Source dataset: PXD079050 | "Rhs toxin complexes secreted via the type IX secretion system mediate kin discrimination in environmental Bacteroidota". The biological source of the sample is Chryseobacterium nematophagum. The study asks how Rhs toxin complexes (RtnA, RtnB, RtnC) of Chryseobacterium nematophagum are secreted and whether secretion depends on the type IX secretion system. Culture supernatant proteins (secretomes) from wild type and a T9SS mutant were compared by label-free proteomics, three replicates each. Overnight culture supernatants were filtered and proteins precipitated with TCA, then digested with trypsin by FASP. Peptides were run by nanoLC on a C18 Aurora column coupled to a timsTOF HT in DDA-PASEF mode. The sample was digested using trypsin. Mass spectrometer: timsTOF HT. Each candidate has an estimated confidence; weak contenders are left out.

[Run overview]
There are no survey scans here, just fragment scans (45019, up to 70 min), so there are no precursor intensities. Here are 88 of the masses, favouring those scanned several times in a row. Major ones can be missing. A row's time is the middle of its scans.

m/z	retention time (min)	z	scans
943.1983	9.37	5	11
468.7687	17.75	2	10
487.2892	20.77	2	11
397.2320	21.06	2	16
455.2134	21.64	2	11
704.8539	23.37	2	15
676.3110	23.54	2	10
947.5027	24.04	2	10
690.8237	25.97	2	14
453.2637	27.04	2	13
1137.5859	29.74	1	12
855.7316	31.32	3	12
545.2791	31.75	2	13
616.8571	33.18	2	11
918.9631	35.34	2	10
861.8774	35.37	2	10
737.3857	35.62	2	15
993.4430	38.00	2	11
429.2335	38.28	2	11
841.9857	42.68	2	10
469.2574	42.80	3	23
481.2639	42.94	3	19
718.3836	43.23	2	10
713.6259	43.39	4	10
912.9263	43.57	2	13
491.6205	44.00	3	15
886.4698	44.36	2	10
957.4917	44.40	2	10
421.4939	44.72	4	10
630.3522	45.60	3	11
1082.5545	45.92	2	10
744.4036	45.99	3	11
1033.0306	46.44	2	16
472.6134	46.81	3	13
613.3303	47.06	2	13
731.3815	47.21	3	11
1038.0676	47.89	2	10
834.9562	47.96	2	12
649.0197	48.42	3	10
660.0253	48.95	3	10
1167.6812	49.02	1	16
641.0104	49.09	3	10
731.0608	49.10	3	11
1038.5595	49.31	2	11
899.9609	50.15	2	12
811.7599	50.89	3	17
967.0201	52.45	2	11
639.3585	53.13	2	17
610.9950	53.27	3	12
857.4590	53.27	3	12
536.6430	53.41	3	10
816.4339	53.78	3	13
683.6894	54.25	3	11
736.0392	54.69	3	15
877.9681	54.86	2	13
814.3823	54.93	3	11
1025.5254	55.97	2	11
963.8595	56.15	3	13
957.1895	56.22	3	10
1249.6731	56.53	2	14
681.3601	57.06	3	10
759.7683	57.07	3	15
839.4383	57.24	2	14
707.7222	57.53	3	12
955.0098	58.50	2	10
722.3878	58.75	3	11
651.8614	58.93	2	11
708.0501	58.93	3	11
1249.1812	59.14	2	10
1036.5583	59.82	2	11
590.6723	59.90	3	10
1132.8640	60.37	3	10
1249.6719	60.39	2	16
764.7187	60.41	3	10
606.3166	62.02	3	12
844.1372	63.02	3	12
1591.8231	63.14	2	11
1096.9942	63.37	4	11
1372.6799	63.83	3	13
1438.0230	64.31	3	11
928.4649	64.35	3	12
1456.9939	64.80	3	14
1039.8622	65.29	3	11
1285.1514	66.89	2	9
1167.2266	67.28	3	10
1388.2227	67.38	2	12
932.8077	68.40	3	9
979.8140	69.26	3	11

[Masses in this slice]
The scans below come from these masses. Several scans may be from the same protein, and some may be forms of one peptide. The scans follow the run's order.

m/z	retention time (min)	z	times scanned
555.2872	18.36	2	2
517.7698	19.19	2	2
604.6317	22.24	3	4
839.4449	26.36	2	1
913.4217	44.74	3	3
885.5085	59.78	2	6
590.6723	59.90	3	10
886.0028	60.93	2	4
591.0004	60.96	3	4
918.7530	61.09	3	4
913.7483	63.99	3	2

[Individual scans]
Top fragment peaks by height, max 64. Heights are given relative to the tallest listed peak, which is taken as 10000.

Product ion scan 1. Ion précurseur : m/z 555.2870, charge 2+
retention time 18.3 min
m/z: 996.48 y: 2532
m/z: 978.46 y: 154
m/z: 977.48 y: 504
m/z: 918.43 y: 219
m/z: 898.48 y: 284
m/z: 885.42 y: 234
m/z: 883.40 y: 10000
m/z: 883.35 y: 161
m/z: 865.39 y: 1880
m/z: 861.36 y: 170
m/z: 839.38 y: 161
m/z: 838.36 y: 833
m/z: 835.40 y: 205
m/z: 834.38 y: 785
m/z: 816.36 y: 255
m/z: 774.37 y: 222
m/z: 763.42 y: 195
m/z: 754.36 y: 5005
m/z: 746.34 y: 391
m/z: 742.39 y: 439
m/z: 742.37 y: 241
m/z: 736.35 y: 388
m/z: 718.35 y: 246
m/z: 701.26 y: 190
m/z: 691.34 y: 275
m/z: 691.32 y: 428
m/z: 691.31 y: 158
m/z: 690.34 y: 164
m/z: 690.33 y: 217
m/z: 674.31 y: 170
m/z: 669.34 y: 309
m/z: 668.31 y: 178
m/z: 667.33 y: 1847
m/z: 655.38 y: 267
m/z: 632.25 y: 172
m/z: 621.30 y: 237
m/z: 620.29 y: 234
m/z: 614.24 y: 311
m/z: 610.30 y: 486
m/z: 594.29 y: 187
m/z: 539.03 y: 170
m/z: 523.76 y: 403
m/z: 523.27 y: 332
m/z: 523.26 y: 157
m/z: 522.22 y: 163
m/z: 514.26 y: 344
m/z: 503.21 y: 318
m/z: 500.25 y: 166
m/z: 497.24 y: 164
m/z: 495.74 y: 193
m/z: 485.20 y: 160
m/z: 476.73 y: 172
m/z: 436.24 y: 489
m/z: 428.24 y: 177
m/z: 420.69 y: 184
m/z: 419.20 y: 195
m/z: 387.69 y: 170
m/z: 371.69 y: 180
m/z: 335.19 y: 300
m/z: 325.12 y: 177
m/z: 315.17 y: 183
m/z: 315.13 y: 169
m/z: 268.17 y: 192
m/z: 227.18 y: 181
Annotated peaks:
335.19	y3
436.24	y4
523.27	y5
610.30	y6
667.33	y7
754.36	y8
883.40	y9
996.48	y10
227.18	b2
736.35	y8-H2O
865.39	y9-H2O
Shortlist:
* ILESGSSTTSK (near certain)
Source protein: DUF4843 domain-containing protein (D1632_03605, A0A3M7LHJ0)

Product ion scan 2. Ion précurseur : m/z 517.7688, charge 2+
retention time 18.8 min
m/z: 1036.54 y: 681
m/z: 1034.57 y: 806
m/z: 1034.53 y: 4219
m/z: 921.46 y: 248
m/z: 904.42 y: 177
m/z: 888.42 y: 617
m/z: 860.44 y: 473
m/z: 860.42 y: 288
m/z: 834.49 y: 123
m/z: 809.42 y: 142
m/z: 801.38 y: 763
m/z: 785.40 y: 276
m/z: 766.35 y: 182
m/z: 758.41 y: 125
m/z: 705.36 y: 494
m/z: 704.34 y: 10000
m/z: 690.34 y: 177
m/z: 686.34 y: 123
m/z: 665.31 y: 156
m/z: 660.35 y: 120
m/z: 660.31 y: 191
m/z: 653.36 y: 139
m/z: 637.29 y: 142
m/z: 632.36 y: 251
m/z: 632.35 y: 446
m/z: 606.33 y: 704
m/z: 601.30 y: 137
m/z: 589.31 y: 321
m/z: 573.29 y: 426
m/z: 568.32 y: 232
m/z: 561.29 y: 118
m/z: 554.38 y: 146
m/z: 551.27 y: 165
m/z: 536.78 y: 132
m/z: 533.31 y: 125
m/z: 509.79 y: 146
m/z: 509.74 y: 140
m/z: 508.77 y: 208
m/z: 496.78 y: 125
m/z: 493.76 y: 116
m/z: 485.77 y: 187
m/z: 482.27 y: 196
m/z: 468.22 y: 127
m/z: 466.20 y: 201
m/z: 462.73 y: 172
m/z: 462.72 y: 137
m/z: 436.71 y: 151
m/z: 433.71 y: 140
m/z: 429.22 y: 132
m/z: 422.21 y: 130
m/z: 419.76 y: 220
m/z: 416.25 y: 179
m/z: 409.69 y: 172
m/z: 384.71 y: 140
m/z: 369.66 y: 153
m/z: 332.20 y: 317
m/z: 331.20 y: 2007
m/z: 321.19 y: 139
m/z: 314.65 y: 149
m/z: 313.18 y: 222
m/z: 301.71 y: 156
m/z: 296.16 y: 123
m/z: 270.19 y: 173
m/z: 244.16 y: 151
Annotated peaks:
331.20	y3
921.46	y8
270.19	b2
589.31	b5
704.34	b6
801.38	b7
888.42	b8
904.42	y8-NH3
686.34	b6-H2O
860.42	a8
508.77	precursor-H2O++
1034.53	precursor
Shortlist:
* IRMSTDPSK (near certain)
Source protein: DUF4843 domain-containing protein (D1632_03605, A0A3M7LHJ0)

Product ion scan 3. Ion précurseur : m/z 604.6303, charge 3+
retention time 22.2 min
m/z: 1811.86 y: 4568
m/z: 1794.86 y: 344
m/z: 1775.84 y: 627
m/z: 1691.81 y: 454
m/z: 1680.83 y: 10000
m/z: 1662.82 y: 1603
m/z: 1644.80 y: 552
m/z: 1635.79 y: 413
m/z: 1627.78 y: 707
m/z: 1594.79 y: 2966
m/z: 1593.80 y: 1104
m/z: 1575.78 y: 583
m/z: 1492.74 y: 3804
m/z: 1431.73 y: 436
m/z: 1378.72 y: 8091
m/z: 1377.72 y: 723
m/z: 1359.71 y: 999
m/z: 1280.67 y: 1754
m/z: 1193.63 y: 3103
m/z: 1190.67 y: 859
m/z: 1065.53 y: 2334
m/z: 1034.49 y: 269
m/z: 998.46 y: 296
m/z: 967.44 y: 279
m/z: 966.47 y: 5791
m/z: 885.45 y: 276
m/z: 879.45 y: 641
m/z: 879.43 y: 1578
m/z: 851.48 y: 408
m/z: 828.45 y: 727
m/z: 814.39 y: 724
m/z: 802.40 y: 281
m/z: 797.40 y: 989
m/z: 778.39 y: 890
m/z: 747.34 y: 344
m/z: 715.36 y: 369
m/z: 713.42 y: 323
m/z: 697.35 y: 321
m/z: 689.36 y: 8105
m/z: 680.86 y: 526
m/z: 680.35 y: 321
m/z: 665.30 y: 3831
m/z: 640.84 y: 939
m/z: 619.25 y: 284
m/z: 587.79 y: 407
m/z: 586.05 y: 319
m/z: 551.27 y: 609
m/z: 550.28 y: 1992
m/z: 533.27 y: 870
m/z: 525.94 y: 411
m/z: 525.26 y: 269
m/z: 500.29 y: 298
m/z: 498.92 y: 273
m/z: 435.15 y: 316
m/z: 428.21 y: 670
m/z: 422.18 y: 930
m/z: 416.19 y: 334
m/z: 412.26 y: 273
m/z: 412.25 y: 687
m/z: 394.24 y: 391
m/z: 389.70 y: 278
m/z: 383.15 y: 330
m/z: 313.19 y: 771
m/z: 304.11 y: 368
Annotated peaks:
422.18	y3
550.28	y4
665.30	y5
778.39	y6
389.70	y6++
879.43	y7
966.47	y8
1065.53	y9
533.27	y9++
1193.63	y10
1280.67	y11
640.84	y11++
1377.72	y12
689.36	y12++
1492.74	y13
1593.80	y14
797.40	y14++
1680.83	y15
435.15	b4
619.25	b6
747.34	b7
1034.49	b10
1359.71	y12-H2O
680.35	y12-H2O++
680.86	y12-NH3++
1575.78	y14-H2O
1662.82	y15-H2O
1811.86	precursor
313.19	PSK internal
412.25	PSKV internal
428.21	DPSK internal
Shortlist:
* MSTDPSKVSTIDKC(+57.02)SR (near certain)
Source protein: DUF4843 domain-containing protein (D1632_03605, A0A3M7LHJ0)

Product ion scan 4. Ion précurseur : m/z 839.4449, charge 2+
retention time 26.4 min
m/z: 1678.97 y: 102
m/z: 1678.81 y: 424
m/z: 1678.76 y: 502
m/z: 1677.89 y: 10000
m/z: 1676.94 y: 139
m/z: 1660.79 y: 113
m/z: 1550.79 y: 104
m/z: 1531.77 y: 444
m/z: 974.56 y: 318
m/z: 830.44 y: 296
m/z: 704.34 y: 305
Against scan 2, this peptide measures about 643.35 Da heavier. Recurring here: that scan's b6. Moved by the same mass: that scan's b8 to 1531.77 (b14 here), y3 to 974.56 (y9 here).
Annotated peaks:
974.56	y9
704.34	b6
1531.77	b14
830.44	precursor-H2O++
1677.89	precursor
Shortlist:
* IRMSTDPSKVSTIDK (toss-up)
Source protein: DUF4843 domain-containing protein (D1632_03605, A0A3M7LHJ0), if the peptide is right

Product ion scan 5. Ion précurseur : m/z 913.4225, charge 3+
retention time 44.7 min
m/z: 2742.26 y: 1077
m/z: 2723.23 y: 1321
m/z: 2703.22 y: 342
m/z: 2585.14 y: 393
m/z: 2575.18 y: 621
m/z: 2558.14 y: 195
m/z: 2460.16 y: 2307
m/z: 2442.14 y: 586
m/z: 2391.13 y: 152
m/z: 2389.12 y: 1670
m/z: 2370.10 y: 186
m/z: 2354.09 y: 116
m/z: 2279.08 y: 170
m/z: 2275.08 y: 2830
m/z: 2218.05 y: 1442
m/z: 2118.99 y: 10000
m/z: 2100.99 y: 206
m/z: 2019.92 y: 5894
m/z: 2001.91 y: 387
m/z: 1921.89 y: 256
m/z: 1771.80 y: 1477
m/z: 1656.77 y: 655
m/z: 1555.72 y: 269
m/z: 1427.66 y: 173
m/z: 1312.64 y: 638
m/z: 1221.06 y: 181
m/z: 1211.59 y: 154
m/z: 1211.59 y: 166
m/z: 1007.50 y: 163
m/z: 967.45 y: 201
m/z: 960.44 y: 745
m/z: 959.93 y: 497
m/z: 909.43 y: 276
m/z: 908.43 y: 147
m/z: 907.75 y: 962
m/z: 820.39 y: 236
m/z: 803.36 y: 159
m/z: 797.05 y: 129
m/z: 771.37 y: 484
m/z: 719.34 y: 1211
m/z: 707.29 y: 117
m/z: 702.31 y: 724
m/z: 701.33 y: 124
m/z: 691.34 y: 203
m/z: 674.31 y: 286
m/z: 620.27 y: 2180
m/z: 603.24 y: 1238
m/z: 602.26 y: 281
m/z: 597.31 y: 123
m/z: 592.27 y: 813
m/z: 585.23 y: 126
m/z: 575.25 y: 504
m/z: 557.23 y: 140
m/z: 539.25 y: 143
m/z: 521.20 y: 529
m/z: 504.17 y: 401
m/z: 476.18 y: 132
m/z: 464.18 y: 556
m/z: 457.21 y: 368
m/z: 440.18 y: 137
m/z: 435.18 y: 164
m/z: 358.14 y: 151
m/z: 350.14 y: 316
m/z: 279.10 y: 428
Annotated peaks:
597.31	y5
771.37	y7
908.43	y8
1007.50	y9
1211.59	y11
1312.64	y12
1427.66	y13
1555.72	y14
1656.77	y15
1771.80	y16
959.93	y17++
2019.92	y18
2118.99	y19
2218.05	y20
2275.08	y21
2389.12	y22
797.05	y22+++
2460.16	y23
2575.18	y24
279.10	b2
350.14	b3
464.18	b4
521.20	b5
620.27	b6
719.34	b7
820.39	b8
967.45	b9
2001.91	y18-H2O
2100.99	y19-H2O
2442.14	y23-H2O
2558.14	y24-NH3
504.17	b5-NH3
602.26	b6-H2O
603.24	b6-NH3
701.33	b7-H2O
702.31	b7-NH3
803.36	b8-NH3
592.27	a6
691.34	a7
907.75	precursor-NH3+++
358.14	DANG internal
960.44	y17++ 13C
Shortlist:
* YDANGVVTFDTQDTGFVHSSYGMVK (near certain)
Source protein: DUF4843 domain-containing protein (D1632_03605, A0A3M7LHJ0)

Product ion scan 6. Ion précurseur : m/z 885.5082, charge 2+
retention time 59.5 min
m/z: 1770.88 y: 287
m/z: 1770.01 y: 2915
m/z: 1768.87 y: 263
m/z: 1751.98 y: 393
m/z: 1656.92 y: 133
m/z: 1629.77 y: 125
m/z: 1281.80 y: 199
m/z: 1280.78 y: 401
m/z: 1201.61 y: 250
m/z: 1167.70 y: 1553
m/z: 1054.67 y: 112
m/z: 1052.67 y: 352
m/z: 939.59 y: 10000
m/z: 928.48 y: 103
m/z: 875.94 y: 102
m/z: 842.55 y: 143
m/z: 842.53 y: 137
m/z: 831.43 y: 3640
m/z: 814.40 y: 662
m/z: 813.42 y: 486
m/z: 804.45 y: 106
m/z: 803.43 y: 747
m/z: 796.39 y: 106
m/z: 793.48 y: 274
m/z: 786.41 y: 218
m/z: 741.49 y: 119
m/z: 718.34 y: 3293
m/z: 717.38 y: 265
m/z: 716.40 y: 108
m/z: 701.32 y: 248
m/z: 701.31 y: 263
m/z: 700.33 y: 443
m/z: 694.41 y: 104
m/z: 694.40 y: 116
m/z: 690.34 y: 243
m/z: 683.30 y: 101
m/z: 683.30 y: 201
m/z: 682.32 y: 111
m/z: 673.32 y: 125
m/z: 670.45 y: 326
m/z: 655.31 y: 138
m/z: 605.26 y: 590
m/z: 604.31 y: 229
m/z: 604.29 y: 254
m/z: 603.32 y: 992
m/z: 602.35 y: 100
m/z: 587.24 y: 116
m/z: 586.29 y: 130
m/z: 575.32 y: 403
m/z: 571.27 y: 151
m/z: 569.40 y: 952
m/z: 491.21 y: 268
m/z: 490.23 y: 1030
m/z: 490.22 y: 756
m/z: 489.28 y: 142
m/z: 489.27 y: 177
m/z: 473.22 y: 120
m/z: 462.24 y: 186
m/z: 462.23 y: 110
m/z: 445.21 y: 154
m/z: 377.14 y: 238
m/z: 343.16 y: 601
Annotated peaks:
569.40	y5
670.45	y6
741.49	y7
842.53	y8
939.59	y9
1052.67	y10
1167.70	y11
1280.78	y12
1656.92	y15
343.16	b3
490.23	b4
603.32	b5
718.34	b6
831.43	b7
928.48	b8
1201.61	b11
586.29	b5-NH3
700.33	b6-H2O
701.32	b6-NH3
813.42	b7-H2O
814.40	b7-NH3
462.24	a4
575.32	a5
690.34	a6
803.43	a7
1770.01	precursor
377.14	NDF internal
489.27	FLDI internal
Shortlist:
* INDFLDIPTATPLIVK (near certain)
Source protein: DUF4843 domain-containing protein (D1632_03605, A0A3M7LHJ0)

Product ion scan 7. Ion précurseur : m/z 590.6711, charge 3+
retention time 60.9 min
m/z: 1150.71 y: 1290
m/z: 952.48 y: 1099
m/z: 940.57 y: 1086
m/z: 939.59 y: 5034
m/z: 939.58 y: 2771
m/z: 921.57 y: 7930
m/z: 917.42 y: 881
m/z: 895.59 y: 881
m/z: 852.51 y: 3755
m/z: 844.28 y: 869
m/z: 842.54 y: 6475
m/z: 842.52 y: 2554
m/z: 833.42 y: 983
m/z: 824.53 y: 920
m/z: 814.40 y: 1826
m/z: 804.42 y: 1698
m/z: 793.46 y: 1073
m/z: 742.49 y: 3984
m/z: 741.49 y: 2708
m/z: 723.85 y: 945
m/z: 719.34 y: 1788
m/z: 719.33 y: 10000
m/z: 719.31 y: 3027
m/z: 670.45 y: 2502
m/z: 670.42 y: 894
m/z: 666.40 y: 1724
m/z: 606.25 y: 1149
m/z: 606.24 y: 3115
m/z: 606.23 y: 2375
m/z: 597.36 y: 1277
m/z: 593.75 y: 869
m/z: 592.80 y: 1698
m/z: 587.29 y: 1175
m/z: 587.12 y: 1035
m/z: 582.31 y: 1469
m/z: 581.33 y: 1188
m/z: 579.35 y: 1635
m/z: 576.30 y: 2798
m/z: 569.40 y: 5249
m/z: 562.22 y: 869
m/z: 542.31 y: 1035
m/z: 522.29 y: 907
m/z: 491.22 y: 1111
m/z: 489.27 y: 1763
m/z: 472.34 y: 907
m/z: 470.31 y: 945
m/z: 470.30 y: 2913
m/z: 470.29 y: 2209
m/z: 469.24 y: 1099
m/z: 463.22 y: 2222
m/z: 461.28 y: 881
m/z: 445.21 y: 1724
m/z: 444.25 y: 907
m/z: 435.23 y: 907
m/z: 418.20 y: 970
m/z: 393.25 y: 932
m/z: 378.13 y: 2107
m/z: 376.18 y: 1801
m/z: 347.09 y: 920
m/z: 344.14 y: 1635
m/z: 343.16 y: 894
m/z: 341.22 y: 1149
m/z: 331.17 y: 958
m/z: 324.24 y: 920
The same neutral mass as scan 6, in a different charge state. Recurring here: scan 6's b3, y5, y6, y7, y8 and y9.
Annotated peaks:
569.40	y5
670.45	y6
741.49	y7
842.54	y8
939.59	y9
470.30	y9++
343.16	b3
824.53	y8-H2O
921.57	y9-H2O
814.40	b7-NH3
489.27	FLDI internal
491.22	DFLD internal
581.33	PTATPL internal
Shortlist:
* INDFLDIPTATPLIVK (very likely)
Source protein: DUF4843 domain-containing protein (D1632_03605, A0A3M7LHJ0)

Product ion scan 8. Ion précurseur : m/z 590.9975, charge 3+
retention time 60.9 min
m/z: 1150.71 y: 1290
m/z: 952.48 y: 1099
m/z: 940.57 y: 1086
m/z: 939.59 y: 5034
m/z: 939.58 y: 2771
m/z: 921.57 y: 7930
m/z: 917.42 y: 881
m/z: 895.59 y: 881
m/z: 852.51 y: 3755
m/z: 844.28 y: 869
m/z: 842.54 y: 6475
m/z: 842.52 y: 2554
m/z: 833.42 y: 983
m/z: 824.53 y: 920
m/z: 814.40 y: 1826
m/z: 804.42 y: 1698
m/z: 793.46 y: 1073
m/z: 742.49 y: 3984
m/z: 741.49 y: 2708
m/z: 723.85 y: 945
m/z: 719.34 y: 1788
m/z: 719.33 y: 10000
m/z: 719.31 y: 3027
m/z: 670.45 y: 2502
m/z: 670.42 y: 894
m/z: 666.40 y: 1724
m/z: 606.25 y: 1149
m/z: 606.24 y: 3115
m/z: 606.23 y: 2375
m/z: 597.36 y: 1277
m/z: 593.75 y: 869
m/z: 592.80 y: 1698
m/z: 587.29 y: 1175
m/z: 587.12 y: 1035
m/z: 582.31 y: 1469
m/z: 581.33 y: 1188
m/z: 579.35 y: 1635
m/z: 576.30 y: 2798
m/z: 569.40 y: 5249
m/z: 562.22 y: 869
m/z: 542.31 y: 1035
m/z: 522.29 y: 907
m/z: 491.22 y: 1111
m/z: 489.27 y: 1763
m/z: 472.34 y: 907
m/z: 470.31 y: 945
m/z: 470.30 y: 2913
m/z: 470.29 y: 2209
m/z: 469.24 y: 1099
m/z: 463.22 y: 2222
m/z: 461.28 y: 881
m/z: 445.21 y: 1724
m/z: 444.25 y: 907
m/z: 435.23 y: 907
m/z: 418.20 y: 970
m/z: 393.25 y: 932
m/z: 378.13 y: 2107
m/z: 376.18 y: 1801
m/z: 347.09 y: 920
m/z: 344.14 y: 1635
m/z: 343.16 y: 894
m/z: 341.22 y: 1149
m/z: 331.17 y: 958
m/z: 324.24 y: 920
Compared with scan 6, this peptide measures about 0.97 Da heavier. Shared peaks include that scan's y5, y6, y7, y8 and y9. Shifted by that mass: scan 6's b6 to 719.33.
Annotated peaks:
569.40	y5
670.45	y6
741.49	y7
842.54	y8
939.59	y9
470.30	y9++
344.14	b3
491.22	b4
719.33	b6
824.53	y8-H2O
921.57	y9-H2O
814.40	b7-H2O
378.13	N(+0.98)DF internal
489.27	FLDI internal
581.33	PTATPL internal
Shortlist:
* IN(+0.98)DFLDIPTATPLIVK (very likely)
Source protein: DUF4843 domain-containing protein (D1632_03605, A0A3M7LHJ0)

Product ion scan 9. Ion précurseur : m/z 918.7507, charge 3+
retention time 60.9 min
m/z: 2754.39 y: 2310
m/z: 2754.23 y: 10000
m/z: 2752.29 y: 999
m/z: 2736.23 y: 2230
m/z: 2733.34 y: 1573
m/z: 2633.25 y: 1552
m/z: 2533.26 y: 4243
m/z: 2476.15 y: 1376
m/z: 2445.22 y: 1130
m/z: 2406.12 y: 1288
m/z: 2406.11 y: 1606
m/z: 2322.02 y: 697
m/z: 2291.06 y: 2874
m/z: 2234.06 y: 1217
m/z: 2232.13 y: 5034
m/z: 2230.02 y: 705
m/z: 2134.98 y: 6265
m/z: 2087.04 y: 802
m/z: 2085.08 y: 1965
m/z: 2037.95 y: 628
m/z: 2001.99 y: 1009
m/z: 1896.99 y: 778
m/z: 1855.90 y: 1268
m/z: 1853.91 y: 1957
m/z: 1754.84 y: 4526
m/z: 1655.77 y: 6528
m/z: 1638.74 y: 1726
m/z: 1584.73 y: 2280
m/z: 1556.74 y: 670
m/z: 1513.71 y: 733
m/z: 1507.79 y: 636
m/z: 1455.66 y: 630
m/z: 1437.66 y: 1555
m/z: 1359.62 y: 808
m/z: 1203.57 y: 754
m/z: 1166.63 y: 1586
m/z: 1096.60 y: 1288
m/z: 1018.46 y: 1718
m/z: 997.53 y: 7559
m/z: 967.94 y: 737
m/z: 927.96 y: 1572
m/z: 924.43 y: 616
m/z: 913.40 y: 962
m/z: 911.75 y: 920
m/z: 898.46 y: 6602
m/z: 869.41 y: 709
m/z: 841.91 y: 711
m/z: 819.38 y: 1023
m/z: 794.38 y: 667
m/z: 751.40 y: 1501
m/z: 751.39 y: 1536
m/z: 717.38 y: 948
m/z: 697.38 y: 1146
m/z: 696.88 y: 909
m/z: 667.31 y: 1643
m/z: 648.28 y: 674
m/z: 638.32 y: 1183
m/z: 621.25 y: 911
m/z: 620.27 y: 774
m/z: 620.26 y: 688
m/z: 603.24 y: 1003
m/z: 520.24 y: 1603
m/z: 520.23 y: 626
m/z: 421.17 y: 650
Against scan 5, the neutral mass is about 15.98 Da heavier. Shared peaks include that scan's b6. Shifted by that mass, divided by the ion's charge: scan 5's y8 to 924.43, y17++ to 967.94, y19 to 2134.98, y20 to 2234.06, y21 to 2291.06.
Annotated peaks:
924.43	y8
967.94	y17++
1018.46	y18++
2134.98	y19
2234.06	y20
2291.06	y21
2476.15	y23
620.26	b6
603.24	b6-NH3
2754.23	precursor
Shortlist:
* YDANGVVTFDTQDTGFVHSSYGM(+15.99)VK (very likely)
Source protein: DUF4843 domain-containing protein (D1632_03605, A0A3M7LHJ0)

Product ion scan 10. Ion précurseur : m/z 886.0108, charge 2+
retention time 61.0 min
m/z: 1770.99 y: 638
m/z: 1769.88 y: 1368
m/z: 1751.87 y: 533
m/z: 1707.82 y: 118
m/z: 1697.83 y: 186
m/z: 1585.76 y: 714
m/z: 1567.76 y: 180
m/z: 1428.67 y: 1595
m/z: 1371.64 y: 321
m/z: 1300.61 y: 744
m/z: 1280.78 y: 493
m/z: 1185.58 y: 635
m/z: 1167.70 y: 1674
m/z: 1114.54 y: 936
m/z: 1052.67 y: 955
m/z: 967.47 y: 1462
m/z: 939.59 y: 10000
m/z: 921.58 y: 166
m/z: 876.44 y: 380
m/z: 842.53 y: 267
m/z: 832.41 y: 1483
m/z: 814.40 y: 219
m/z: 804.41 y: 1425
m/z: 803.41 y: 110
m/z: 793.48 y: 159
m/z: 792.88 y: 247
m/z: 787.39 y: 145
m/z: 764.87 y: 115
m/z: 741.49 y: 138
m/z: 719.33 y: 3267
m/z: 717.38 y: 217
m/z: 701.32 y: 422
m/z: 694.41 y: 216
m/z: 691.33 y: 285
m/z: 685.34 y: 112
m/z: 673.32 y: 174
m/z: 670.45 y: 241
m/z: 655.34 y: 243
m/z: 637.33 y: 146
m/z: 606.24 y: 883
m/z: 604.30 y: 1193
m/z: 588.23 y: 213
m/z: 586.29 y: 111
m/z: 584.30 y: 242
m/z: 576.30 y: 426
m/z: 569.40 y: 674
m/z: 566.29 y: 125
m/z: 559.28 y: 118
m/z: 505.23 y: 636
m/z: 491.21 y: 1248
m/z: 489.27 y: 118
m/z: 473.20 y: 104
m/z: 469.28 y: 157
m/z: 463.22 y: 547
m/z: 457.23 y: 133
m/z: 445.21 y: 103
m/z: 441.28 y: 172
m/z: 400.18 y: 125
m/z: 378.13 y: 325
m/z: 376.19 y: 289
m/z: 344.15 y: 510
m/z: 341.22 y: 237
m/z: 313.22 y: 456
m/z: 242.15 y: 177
Same neutral mass as scan 8, at another charge and at about the same time. The peaks in common include scan 8's b3, b4, b6, y5, y6, y7, y8 and y9.
Annotated peaks:
569.40	y5
670.45	y6
741.49	y7
842.53	y8
939.59	y9
1052.67	y10
1167.70	y11
1280.78	y12
344.15	b3
491.21	b4
604.30	b5
719.33	b6
832.41	b7
921.58	y9-H2O
473.20	b4-H2O
586.29	b5-H2O
701.32	b6-H2O
814.40	b7-H2O
1185.58	b11-NH3
463.22	a4
576.30	a5
691.33	a6
804.41	a7
1770.99	precursor
376.19	DFL internal
378.13	N(+0.98)DF internal
489.27	FLDI internal
Shortlist:
* IN(+0.98)DFLDIPTATPLIVK (very likely)
Source protein: DUF4843 domain-containing protein (D1632_03605, A0A3M7LHJ0)

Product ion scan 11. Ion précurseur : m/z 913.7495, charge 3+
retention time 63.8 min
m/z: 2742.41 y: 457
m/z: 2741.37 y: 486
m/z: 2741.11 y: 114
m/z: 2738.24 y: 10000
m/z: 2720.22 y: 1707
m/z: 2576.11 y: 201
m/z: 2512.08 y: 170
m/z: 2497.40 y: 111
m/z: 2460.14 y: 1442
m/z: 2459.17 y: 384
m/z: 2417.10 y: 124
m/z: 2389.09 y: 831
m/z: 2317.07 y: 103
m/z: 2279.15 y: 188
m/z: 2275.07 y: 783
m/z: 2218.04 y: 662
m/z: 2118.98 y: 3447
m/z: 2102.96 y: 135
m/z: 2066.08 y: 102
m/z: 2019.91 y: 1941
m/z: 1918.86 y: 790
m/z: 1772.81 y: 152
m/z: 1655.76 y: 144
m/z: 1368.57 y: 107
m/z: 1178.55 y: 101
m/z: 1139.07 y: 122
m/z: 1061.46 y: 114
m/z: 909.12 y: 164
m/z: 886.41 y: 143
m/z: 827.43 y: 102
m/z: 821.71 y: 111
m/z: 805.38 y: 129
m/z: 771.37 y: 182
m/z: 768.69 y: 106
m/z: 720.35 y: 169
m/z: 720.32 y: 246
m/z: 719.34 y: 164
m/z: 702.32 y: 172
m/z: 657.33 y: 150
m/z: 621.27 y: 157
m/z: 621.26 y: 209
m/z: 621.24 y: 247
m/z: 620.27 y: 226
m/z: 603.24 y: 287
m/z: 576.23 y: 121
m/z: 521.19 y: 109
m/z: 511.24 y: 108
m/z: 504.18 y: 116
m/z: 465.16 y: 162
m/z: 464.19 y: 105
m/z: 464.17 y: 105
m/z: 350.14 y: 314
Compared with scan 5, the neutral mass is about 0.98 Da heavier. Recurring here: scan 5's b3, y7, y18, y19, y20 and y21. Moved by the same mass: scan 5's b4 to 465.16, b6 to 621.26, b7 to 720.32, y24 to 2576.11.
Annotated peaks:
771.37	y7
886.41	y16++
1918.86	y17
2019.91	y18
2118.98	y19
2218.04	y20
2275.07	y21
2576.11	y24
350.14	b3
465.16	b4
621.26	b6
720.32	b7
504.18	b5-H2O
603.24	b6-H2O
702.32	b7-H2O
Shortlist:
* YDAN(+0.98)GVVTFDTQDTGFVHSSYGMVK (toss-up)
* YDANGVVTFDTQDTGFVHSSYGMVK via the M+1 peak (long shot)
Source protein: DUF4843 domain-containing protein (D1632_03605, A0A3M7LHJ0)

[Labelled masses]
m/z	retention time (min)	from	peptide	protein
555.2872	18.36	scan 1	ILESGSSTTSK	DUF4843 domain-containing protein (A0A3M7LHJ0)
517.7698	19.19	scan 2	IRMSTDPSK	DUF4843 domain-containing protein (A0A3M7LHJ0)
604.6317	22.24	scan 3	MSTDPSKVSTIDKC(+57.02)SR	DUF4843 domain-containing protein (A0A3M7LHJ0)
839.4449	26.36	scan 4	IRMSTDPSKVSTIDK (uncertain)	DUF4843 domain-containing protein (A0A3M7LHJ0), if the peptide is right
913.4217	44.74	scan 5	YDANGVVTFDTQDTGFVHSSYGMVK	DUF4843 domain-containing protein (A0A3M7LHJ0)
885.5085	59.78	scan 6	INDFLDIPTATPLIVK	DUF4843 domain-containing protein (A0A3M7LHJ0)
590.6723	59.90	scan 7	INDFLDIPTATPLIVK	DUF4843 domain-containing protein (A0A3M7LHJ0)
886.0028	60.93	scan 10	IN(+0.98)DFLDIPTATPLIVK	DUF4843 domain-containing protein (A0A3M7LHJ0)
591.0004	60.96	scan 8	IN(+0.98)DFLDIPTATPLIVK	DUF4843 domain-containing protein (A0A3M7LHJ0)
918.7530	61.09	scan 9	YDANGVVTFDTQDTGFVHSSYGM(+15.99)VK	DUF4843 domain-containing protein (A0A3M7LHJ0)
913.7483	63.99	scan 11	YDAN(+0.98)GVVTFDTQDTGFVHSSYGMVK (uncertain)	DUF4843 domain-containing protein (A0A3M7LHJ0)

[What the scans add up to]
- Scans 1, 2, 3, 5, 6, 7, 8, 9, 10 and 11: 5 peptides of DUF4843 domain-containing protein (D1632_03605, A0A3M7LHJ0). These scans cover residues 108-118 and 185-243 of its 274 residues. Scan 4 may belong here too.